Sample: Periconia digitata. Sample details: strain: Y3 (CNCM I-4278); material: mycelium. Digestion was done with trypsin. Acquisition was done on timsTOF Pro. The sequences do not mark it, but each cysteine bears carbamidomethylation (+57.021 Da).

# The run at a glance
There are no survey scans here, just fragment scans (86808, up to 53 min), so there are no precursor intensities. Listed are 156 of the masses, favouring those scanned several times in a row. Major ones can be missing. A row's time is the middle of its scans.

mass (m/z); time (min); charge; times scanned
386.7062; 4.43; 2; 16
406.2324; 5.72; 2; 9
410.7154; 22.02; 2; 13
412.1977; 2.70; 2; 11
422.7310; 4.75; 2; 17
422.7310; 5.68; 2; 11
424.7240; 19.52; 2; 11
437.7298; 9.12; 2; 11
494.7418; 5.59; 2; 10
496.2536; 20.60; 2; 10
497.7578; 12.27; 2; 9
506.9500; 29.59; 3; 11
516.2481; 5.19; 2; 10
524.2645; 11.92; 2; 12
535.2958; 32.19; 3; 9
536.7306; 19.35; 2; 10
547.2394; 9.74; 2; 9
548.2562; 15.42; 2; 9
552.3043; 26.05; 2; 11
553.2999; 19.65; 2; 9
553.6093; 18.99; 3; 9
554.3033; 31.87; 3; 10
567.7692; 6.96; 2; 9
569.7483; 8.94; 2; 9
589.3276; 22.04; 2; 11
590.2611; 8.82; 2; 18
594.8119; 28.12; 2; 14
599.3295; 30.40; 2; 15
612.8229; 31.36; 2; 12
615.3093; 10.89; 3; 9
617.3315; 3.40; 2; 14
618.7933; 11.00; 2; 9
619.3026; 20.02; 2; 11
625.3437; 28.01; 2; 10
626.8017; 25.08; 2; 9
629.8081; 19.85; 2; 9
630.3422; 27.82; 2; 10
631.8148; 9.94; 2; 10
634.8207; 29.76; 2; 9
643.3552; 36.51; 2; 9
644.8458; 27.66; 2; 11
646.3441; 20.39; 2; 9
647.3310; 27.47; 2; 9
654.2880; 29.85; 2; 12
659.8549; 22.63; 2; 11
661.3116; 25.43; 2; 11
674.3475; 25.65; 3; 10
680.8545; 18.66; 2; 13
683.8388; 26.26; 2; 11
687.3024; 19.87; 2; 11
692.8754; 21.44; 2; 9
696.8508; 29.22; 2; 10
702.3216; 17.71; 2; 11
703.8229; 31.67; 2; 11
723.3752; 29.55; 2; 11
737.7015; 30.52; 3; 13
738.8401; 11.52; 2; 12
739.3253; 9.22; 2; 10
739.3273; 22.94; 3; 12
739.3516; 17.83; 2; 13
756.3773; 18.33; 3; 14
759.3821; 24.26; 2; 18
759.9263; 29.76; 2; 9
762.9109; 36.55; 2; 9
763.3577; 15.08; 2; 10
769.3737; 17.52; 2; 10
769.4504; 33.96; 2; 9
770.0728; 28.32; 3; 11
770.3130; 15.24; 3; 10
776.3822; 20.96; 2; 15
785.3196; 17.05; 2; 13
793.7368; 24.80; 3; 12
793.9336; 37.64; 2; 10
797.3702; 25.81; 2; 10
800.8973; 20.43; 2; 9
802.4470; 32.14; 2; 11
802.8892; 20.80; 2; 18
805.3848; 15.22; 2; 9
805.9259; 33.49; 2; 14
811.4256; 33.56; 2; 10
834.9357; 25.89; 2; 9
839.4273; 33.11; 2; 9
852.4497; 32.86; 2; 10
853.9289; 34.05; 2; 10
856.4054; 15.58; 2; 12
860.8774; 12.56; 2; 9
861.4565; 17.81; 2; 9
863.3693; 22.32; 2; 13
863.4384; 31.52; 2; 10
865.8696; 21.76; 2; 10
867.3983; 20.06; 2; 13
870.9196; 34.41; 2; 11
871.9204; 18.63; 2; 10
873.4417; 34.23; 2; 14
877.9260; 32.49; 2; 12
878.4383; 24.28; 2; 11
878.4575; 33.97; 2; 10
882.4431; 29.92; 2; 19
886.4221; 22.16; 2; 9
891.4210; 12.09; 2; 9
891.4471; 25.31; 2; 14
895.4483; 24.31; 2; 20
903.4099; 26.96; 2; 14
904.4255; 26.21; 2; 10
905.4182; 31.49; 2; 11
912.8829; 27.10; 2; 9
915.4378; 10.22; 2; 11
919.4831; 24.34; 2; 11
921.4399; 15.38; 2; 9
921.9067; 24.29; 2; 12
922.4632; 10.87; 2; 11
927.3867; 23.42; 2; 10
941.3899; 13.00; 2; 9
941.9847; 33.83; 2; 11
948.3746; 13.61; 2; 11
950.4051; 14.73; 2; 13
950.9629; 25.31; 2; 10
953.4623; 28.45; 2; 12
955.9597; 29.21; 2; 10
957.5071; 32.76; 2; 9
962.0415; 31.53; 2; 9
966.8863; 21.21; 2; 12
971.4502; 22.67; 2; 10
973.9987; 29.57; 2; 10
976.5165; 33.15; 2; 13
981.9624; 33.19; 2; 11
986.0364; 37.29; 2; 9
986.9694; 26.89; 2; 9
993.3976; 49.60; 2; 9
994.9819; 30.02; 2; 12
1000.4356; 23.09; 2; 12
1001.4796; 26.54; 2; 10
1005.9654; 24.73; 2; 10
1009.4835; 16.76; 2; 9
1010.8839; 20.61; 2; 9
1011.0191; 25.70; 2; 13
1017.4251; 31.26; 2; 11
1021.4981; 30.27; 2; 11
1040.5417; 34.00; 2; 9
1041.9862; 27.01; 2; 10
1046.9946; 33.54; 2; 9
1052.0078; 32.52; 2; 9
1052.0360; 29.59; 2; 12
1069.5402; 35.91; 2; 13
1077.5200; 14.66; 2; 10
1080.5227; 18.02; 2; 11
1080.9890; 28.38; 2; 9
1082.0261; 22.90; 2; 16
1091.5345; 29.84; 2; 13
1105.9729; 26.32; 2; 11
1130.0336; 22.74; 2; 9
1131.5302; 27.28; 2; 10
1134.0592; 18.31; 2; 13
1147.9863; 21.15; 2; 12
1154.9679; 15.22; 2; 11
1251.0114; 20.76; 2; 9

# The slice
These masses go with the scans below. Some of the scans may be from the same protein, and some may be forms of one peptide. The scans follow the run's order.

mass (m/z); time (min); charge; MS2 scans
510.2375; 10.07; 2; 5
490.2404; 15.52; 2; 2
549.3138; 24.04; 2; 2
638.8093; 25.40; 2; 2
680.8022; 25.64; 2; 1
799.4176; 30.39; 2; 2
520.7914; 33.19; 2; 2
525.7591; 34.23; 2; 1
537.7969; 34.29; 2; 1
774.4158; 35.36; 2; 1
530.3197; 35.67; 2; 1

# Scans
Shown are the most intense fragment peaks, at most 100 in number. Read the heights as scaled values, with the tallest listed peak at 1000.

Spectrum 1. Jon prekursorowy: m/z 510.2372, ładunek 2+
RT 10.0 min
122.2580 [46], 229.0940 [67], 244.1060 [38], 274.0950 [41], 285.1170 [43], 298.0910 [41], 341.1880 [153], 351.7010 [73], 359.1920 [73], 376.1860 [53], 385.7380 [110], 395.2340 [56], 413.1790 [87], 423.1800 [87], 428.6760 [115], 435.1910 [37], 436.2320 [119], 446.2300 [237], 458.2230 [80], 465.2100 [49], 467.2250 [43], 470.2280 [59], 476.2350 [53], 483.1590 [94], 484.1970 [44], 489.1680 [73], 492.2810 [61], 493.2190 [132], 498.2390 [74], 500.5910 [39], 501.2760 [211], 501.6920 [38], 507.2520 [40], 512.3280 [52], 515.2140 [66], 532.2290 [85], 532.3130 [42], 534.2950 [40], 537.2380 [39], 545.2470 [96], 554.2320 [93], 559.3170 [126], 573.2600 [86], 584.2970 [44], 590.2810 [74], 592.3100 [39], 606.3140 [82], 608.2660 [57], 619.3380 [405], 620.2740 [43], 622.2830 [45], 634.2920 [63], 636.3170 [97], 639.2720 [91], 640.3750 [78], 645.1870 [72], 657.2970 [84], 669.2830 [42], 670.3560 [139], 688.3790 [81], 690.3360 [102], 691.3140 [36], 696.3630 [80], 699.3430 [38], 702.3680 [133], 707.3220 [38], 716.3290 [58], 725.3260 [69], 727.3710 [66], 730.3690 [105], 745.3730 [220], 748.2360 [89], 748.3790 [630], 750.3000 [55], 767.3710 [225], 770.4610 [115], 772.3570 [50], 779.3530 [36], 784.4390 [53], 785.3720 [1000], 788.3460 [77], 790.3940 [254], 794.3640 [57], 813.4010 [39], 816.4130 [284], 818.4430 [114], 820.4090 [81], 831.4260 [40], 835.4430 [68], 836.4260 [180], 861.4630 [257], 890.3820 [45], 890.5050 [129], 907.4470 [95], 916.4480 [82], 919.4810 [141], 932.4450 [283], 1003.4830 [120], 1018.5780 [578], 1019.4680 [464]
Fragment matches:
m/z 341.19: y3
m/z 470.23: y4
m/z 670.36: y6
m/z 785.37: y7
m/z 932.45: y8
m/z 767.37: y7-H2O
m/z 458.22: y8-NH3(2+)
m/z 532.23: b5-H2O
m/z 1019.47: prec
Likeliest peptide: SFDSIEHGK (confidence 0.50); SDAGELSSPR with an M+1 precursor (confidence 0.10)
The evidence is split between these peptides.
Source protein: Nuclear matrix protein (PDIGIT_LOCUS13465, A0A9W4UQI9), if the peptide is right

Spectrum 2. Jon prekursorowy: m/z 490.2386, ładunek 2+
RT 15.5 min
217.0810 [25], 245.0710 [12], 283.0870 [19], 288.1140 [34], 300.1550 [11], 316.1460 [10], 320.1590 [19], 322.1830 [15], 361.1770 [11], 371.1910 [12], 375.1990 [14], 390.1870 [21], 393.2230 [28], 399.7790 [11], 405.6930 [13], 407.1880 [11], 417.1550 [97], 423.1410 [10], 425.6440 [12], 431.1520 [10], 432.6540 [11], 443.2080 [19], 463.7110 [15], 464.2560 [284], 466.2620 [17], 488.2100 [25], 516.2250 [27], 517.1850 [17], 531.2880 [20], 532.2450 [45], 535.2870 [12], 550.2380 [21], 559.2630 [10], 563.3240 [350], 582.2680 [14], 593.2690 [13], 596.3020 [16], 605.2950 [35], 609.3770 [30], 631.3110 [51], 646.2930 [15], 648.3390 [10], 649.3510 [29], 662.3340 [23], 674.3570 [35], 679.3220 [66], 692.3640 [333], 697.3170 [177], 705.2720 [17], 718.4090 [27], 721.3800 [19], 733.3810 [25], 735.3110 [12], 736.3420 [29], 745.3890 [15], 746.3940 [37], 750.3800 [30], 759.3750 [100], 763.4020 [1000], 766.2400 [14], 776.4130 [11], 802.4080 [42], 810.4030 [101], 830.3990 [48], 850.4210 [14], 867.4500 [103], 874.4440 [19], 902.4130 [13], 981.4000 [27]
Fragment matches:
m/z 322.18: y2
m/z 393.22: y3
m/z 464.26: y4
m/z 563.32: y5
m/z 692.36: y6
m/z 763.40: y7
m/z 217.08: b2
m/z 288.11: b3
m/z 417.16: b4
m/z 516.23: b5
m/z 674.36: y6-H2O
m/z 745.39: y7-H2O
m/z 371.19: int AEVA
Likeliest peptide: SEAEVAAFR (confidence 0.99)
Source protein: RNA helicase (PDIGIT_LOCUS13433, A0A9W4UTW0)

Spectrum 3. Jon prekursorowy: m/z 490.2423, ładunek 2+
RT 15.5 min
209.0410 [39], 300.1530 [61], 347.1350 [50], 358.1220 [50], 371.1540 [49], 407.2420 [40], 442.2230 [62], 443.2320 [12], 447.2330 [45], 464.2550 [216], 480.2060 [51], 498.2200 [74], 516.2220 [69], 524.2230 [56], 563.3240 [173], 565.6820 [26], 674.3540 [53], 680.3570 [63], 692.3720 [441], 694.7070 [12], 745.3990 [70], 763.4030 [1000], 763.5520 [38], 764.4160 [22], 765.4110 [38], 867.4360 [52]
Same precursor as scan 2 and at about the same time. Recurring here: that scan's b5, y4, y5, y6 and y7.
Fragment matches:
m/z 464.26: y4
m/z 563.32: y5
m/z 692.37: y6
m/z 763.40: y7
m/z 516.22: b5
m/z 447.23: y4-NH3
m/z 674.35: y6-H2O
m/z 745.40: y7-H2O
m/z 498.22: b5-H2O
m/z 300.15: int AEV
Likeliest peptide: SEAEVAAFR (confidence 0.99)
Source protein: RNA helicase (PDIGIT_LOCUS13433, A0A9W4UTW0)

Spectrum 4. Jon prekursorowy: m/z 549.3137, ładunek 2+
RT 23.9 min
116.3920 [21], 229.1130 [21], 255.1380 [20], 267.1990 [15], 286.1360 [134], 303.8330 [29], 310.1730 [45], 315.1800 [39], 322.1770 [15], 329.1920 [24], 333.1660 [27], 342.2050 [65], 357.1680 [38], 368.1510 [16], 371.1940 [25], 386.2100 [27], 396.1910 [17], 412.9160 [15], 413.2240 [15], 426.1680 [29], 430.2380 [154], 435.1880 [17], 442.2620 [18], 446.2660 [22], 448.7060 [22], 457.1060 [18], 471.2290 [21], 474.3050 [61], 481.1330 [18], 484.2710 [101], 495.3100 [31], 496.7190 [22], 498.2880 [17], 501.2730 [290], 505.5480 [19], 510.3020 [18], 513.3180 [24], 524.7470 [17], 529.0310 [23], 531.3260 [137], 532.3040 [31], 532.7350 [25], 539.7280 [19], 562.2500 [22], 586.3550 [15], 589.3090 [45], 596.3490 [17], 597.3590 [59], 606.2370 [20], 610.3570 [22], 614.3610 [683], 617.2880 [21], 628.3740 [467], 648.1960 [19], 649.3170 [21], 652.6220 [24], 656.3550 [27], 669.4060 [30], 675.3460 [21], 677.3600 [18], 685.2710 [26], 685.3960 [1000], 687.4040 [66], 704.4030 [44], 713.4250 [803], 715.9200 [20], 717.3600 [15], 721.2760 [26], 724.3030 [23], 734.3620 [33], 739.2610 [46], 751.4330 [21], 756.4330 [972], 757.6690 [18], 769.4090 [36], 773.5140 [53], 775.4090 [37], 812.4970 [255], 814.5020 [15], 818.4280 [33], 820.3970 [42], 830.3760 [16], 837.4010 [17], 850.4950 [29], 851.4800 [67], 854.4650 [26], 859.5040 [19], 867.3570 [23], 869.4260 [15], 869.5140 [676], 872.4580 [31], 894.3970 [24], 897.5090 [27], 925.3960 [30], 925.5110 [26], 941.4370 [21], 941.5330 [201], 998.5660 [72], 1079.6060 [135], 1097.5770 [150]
Fragment matches:
m/z 329.19: y3
m/z 430.24: y4
m/z 501.27: y5
m/z 614.36: y6
m/z 713.43: y7
m/z 812.50: y8
m/z 941.53: y9
m/z 286.14: b3
m/z 484.27: b5
m/z 597.36: b6
m/z 596.35: y6-H2O
m/z 751.43: b8-H2O
Likeliest peptide: GVEVVIATPGR (confidence 0.98)
Source protein: RNA helicase (PDIGIT_LOCUS13433, A0A9W4UTW0)

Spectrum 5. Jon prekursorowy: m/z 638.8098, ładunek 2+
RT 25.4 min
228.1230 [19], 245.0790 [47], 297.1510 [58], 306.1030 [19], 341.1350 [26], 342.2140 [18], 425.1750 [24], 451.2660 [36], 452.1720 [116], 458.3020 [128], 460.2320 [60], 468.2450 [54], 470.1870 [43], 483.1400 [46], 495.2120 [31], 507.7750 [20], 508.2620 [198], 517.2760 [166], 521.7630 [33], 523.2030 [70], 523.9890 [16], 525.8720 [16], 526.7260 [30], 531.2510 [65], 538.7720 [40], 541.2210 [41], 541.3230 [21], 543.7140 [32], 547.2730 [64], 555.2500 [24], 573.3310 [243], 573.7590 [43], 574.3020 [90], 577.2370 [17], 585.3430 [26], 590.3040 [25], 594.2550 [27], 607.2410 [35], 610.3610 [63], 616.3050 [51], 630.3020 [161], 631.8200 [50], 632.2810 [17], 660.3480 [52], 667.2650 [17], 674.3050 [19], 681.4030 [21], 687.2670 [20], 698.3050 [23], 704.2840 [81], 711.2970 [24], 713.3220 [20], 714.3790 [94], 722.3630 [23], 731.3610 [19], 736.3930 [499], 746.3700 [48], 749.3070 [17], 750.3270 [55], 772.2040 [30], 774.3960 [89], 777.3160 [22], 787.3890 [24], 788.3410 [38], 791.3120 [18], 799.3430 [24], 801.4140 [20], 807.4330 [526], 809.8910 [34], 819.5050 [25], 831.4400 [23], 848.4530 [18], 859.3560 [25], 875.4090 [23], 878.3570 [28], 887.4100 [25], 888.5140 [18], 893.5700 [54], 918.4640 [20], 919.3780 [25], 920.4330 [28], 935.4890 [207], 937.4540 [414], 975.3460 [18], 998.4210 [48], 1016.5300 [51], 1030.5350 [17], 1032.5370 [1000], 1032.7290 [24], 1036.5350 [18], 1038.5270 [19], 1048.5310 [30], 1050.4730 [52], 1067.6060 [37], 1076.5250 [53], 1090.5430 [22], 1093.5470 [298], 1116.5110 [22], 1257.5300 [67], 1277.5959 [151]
Fragment matches:
m/z 458.30: y4
m/z 573.33: y5
m/z 736.39: y6
m/z 807.43: y7
m/z 935.49: y8
m/z 468.25: y8(2+)
m/z 1032.54: y9
m/z 245.08: b2
m/z 470.19: b4
m/z 541.22: b5
m/z 704.28: b6
m/z 342.21: y3-NH3
m/z 918.46: y8-NH3
m/z 507.78: y9-H2O(2+)
m/z 508.26: y9-NH3(2+)
m/z 452.17: b4-H2O
m/z 523.20: b5-H2O
m/z 687.27: b6-NH3
m/z 630.30: prec-NH3(2+)
m/z 297.15: int PQA
m/z 674.31: int PQAYDV
Likeliest peptide: EDPQAYDVLAR (confidence 0.99)
Source protein: Trimethyllysine dioxygenase (PDIGIT_LOCUS13484, A0A9W4XQW0)
Likely co-fragmented peptide: AIGVYNLSPDTK, 2+, precursor 639.34. Ions: y6 660.35, y7 774.40, y8 937.45, y10 1093.55

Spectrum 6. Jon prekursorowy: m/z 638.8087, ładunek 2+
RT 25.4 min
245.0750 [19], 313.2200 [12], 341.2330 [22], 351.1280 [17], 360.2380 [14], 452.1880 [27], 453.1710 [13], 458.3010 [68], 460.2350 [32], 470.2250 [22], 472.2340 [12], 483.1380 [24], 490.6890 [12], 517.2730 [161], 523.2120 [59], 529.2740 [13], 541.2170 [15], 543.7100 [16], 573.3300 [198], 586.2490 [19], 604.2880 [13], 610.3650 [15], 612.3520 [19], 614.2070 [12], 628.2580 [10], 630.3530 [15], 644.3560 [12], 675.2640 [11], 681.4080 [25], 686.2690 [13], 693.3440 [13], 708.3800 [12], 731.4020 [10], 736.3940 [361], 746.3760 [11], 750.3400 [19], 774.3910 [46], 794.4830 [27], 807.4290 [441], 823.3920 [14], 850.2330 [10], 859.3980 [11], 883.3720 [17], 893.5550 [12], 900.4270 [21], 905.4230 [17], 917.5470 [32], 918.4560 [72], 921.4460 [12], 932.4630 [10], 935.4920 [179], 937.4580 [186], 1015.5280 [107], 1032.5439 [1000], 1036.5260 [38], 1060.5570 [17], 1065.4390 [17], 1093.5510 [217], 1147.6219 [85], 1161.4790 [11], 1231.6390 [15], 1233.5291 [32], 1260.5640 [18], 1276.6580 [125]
The same precursor as scan 5 and at about the same time. The peaks in common include that scan's b2, b5, y4, y5, y6, y7, y8 and y9.
Fragment matches:
m/z 458.30: y4
m/z 573.33: y5
m/z 736.39: y6
m/z 807.43: y7
m/z 935.49: y8
m/z 1032.54: y9
m/z 245.08: b2
m/z 541.22: b5
m/z 918.46: y8-NH3
m/z 1015.53: y9-NH3
m/z 523.21: b5-H2O
m/z 686.27: b6-H2O
Likeliest peptide: EDPQAYDVLAR (confidence 0.99)
Source protein: Trimethyllysine dioxygenase (PDIGIT_LOCUS13484, A0A9W4XQW0)
Likely co-fragmented peptide: AIGVYNLSPDTK, 2+, precursor 639.34. Ions: y4 460.24, b7 731.40, y7 774.39, y8 937.46, y9 1036.53, y10 1093.55

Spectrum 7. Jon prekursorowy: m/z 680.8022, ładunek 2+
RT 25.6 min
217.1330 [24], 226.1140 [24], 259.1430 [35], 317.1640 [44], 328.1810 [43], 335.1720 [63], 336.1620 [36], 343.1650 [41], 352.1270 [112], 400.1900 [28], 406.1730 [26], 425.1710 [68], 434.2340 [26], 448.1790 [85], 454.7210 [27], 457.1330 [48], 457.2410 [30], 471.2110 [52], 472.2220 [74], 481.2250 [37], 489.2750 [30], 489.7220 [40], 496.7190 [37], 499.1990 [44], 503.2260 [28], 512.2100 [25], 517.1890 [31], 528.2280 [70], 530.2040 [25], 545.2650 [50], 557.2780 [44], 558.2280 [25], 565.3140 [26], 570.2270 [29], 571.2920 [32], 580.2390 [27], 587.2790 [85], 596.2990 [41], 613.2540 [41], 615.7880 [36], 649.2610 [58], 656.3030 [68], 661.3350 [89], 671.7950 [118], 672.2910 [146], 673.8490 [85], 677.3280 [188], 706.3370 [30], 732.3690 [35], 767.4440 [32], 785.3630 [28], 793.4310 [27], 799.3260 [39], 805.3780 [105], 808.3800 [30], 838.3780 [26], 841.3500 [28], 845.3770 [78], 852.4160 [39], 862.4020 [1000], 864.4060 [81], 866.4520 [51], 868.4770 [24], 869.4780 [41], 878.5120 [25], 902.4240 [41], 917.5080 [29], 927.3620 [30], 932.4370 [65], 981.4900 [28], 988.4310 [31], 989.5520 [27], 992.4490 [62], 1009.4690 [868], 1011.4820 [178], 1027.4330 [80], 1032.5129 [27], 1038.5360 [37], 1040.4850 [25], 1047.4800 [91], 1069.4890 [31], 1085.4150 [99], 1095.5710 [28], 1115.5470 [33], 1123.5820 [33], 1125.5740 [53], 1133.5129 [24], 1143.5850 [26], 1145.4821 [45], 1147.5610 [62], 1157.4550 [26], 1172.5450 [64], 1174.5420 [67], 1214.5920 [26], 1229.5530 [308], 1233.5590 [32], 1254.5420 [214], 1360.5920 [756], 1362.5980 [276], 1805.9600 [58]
Fragment matches:
m/z 335.17: y3
m/z 434.23: y4
m/z 677.33: y6
m/z 805.38: y7
m/z 862.40: y8
m/z 1009.47: y9
m/z 1172.55: y10
m/z 1229.55: y11
m/z 352.13: b3
m/z 499.20: b4
m/z 927.36: b8
m/z 1157.46: b10
m/z 317.16: y3-H2O
m/z 545.27: y5-NH3
m/z 845.38: y8-NH3
m/z 992.45: y9-NH3
m/z 496.72: y9-NH3(2+)
m/z 671.80: prec-H2O(2+)
m/z 672.29: prec-NH3(2+)
m/z 1360.59: prec
m/z 448.18: int FGQD
Likeliest peptide: MGYFGQDQVMGK (confidence 0.99)
Source protein: Trimethyllysine dioxygenase (PDIGIT_LOCUS13484, A0A9W4XQW0)

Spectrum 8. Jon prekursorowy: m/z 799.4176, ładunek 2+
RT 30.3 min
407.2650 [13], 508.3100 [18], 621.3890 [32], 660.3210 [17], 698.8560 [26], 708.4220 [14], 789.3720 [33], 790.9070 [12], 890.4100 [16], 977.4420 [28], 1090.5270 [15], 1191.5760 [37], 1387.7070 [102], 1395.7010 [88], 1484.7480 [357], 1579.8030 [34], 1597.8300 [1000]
Fragment matches:
m/z 660.32: y6
m/z 789.37: y7
m/z 890.41: y8
m/z 977.44: y9
m/z 1090.53: y10
m/z 1191.58: y11
m/z 1387.71: y13
m/z 1484.75: y14
m/z 407.27: b4
m/z 508.31: b5
m/z 621.39: b6
m/z 708.42: b7
m/z 790.91: prec-NH3(2+)
m/z 1597.83: prec
Likeliest peptide: LPPVTLSTEAIGDER (confidence 0.99)
Source protein: Nuclear matrix protein (PDIGIT_LOCUS13465, A0A9W4UQI9)

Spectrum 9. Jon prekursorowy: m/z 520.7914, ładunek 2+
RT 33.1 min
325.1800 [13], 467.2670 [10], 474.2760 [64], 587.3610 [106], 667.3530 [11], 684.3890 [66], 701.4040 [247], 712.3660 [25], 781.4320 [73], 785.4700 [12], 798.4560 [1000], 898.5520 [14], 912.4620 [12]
Fragment matches:
m/z 474.28: y3
m/z 587.36: y4
m/z 701.40: y5
m/z 798.46: y6
m/z 684.39: y5-NH3
m/z 781.43: y6-NH3
Likeliest peptide: EIPNIWLR (confidence 0.99)
Source protein: Trimethyllysine dioxygenase (PDIGIT_LOCUS13484, A0A9W4XQW0)

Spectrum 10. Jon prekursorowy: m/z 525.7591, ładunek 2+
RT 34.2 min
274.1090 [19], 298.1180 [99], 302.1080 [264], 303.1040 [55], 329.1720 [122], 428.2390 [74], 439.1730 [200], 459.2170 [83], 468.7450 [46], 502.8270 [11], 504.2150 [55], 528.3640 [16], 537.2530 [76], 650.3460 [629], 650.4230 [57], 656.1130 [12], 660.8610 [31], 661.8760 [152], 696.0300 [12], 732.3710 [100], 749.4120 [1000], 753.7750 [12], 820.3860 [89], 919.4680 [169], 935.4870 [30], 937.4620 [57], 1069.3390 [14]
Fragment matches:
m/z 650.35: y5
m/z 749.41: y6
m/z 935.49: y7
m/z 302.11: b2
Likeliest peptide: DWVLNEFK (confidence 0.35)
Source protein: RNA helicase (PDIGIT_LOCUS13433, A0A9W4UTW0), if the peptide is right

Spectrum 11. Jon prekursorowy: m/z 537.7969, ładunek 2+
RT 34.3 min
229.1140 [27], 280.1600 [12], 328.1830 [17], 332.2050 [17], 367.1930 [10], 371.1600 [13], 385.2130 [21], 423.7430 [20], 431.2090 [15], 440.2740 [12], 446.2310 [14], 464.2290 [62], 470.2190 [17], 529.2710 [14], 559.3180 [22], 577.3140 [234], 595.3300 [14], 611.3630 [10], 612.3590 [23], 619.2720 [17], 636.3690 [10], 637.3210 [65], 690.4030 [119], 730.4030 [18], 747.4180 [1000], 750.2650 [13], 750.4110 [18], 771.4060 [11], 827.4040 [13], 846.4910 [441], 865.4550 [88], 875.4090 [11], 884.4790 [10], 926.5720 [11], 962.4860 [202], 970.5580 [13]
Fragment matches:
m/z 464.23: y4
m/z 577.31: y5
m/z 690.40: y6
m/z 747.42: y7
m/z 846.49: y8
m/z 423.74: y8(2+)
m/z 229.11: b2
m/z 328.18: b3
m/z 385.21: b4
m/z 611.36: b6
m/z 446.23: y4-H2O
m/z 559.32: y5-H2O
m/z 280.16: y5-H2O(2+)
m/z 730.40: y7-NH3
m/z 367.19: b4-H2O
m/z 431.21: int LTES
Likeliest peptide: DLVGILTESK (confidence 0.99)
Source protein: RNA helicase (PDIGIT_LOCUS13433, A0A9W4UTW0)

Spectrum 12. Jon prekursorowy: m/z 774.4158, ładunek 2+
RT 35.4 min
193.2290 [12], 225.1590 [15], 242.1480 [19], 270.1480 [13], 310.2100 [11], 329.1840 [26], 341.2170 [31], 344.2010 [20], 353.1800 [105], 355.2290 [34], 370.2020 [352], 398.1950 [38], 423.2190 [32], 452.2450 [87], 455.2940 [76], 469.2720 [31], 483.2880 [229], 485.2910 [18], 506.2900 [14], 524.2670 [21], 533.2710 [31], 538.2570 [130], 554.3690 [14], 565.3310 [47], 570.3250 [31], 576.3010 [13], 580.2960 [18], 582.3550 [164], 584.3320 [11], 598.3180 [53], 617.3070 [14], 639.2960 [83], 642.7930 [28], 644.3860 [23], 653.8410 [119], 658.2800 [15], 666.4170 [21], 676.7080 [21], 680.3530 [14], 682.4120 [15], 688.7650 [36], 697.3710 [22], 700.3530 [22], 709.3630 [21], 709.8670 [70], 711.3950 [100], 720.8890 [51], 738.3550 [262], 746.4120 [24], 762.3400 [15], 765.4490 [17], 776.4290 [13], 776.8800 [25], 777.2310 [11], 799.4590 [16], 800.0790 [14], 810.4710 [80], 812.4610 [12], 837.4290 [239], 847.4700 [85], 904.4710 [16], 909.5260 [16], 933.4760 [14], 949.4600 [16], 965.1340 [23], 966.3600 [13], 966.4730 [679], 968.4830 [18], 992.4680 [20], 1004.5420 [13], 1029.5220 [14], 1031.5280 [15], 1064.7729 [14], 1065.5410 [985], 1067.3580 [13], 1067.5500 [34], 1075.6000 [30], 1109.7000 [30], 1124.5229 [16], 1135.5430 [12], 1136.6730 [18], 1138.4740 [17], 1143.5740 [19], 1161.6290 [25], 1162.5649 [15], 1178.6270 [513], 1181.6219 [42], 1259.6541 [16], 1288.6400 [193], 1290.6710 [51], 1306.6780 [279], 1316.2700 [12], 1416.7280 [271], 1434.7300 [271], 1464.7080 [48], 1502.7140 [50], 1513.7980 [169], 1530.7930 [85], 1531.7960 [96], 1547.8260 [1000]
Fragment matches:
m/z 423.22: y3
m/z 639.30: y5
m/z 738.36: y6
m/z 837.43: y7
m/z 966.47: y8
m/z 1065.54: y9
m/z 533.27: y9(2+)
m/z 1178.63: y10
m/z 1306.68: y11
m/z 653.84: y11(2+)
m/z 1434.73: y12
m/z 242.15: b2
m/z 370.20: b3
m/z 483.29: b4
m/z 582.36: b5
m/z 711.40: b6
m/z 810.47: b7
m/z 909.53: b8
m/z 524.27: y9-H2O(2+)
m/z 1416.73: y12-H2O
m/z 709.36: y12-NH3(2+)
m/z 353.18: b3-NH3
m/z 565.33: b5-NH3
m/z 455.29: a4
m/z 1547.83: prec
m/z 341.22: int QIV
m/z 469.27: int QQIV
Likeliest peptide: IQQIVEVVTDFEK (confidence 0.99)
Source protein: RNA helicase (PDIGIT_LOCUS13433, A0A9W4UTW0)

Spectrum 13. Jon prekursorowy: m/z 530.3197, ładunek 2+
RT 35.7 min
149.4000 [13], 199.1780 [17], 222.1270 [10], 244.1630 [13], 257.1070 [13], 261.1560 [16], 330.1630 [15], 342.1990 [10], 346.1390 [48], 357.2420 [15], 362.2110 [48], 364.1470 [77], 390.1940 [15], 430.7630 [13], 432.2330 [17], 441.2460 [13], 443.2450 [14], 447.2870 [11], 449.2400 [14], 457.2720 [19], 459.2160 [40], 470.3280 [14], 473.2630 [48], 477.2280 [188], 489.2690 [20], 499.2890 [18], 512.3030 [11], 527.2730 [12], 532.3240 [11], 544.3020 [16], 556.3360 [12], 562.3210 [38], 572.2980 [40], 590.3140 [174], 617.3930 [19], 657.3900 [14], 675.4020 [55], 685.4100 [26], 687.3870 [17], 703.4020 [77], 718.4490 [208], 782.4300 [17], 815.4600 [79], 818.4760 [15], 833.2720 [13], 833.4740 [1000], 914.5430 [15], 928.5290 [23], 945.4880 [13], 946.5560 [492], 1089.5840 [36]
Fragment matches:
m/z 244.16: y2
m/z 357.24: y3
m/z 470.33: y4
m/z 617.39: y5
m/z 718.45: y6
m/z 833.47: y7
m/z 946.56: y8
m/z 342.20: b3
m/z 443.25: b4
m/z 590.31: b5
m/z 703.40: b6
m/z 815.46: y7-H2O
m/z 928.53: y8-H2O
m/z 572.30: b5-H2O
m/z 199.18: a2
m/z 562.32: a5
m/z 675.40: a6
m/z 261.16: int FL
m/z 330.16: int LDT
m/z 346.14: int DTF-H2O
m/z 364.15: int DTF
m/z 477.23: int LDTF
Likeliest peptide: LLDTFLIPK (confidence 0.99)
Source protein: Trimethyllysine dioxygenase (PDIGIT_LOCUS13484, A0A9W4XQW0)

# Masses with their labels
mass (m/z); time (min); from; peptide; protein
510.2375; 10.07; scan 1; SFDSIEHGK (uncertain); Nuclear matrix protein (A0A9W4UQI9), if the peptide is right
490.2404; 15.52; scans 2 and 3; SEAEVAAFR; RNA helicase (A0A9W4UTW0)
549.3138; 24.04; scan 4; GVEVVIATPGR; RNA helicase (A0A9W4UTW0)
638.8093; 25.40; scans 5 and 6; EDPQAYDVLAR; Trimethyllysine dioxygenase (A0A9W4XQW0)
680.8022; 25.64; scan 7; MGYFGQDQVMGK; Trimethyllysine dioxygenase (A0A9W4XQW0)
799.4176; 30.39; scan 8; LPPVTLSTEAIGDER; Nuclear matrix protein (A0A9W4UQI9)
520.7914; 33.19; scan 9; EIPNIWLR; Trimethyllysine dioxygenase (A0A9W4XQW0)
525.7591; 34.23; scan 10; DWVLNEFK (only a guess); RNA helicase (A0A9W4UTW0), if the peptide is right
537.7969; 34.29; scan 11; DLVGILTESK; RNA helicase (A0A9W4UTW0)
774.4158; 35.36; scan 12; IQQIVEVVTDFEK; RNA helicase (A0A9W4UTW0)
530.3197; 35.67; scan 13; LLDTFLIPK; Trimethyllysine dioxygenase (A0A9W4XQW0)

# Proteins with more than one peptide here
- Scans 2, 3, 4, 11 and 12: 4 peptides of RNA helicase (PDIGIT_LOCUS13433, A0A9W4UTW0). These scans cover residues 102-110, 250-260, 346-358 and 488-497 of its 549 residues. Scan 10 may belong here too.
- Scans 5, 6, 7, 9 and 13: 4 peptides of Trimethyllysine dioxygenase (PDIGIT_LOCUS13484, A0A9W4XQW0). These scans cover residues 69-76, 93-101, 285-295 and 415-426 of its 430 residues.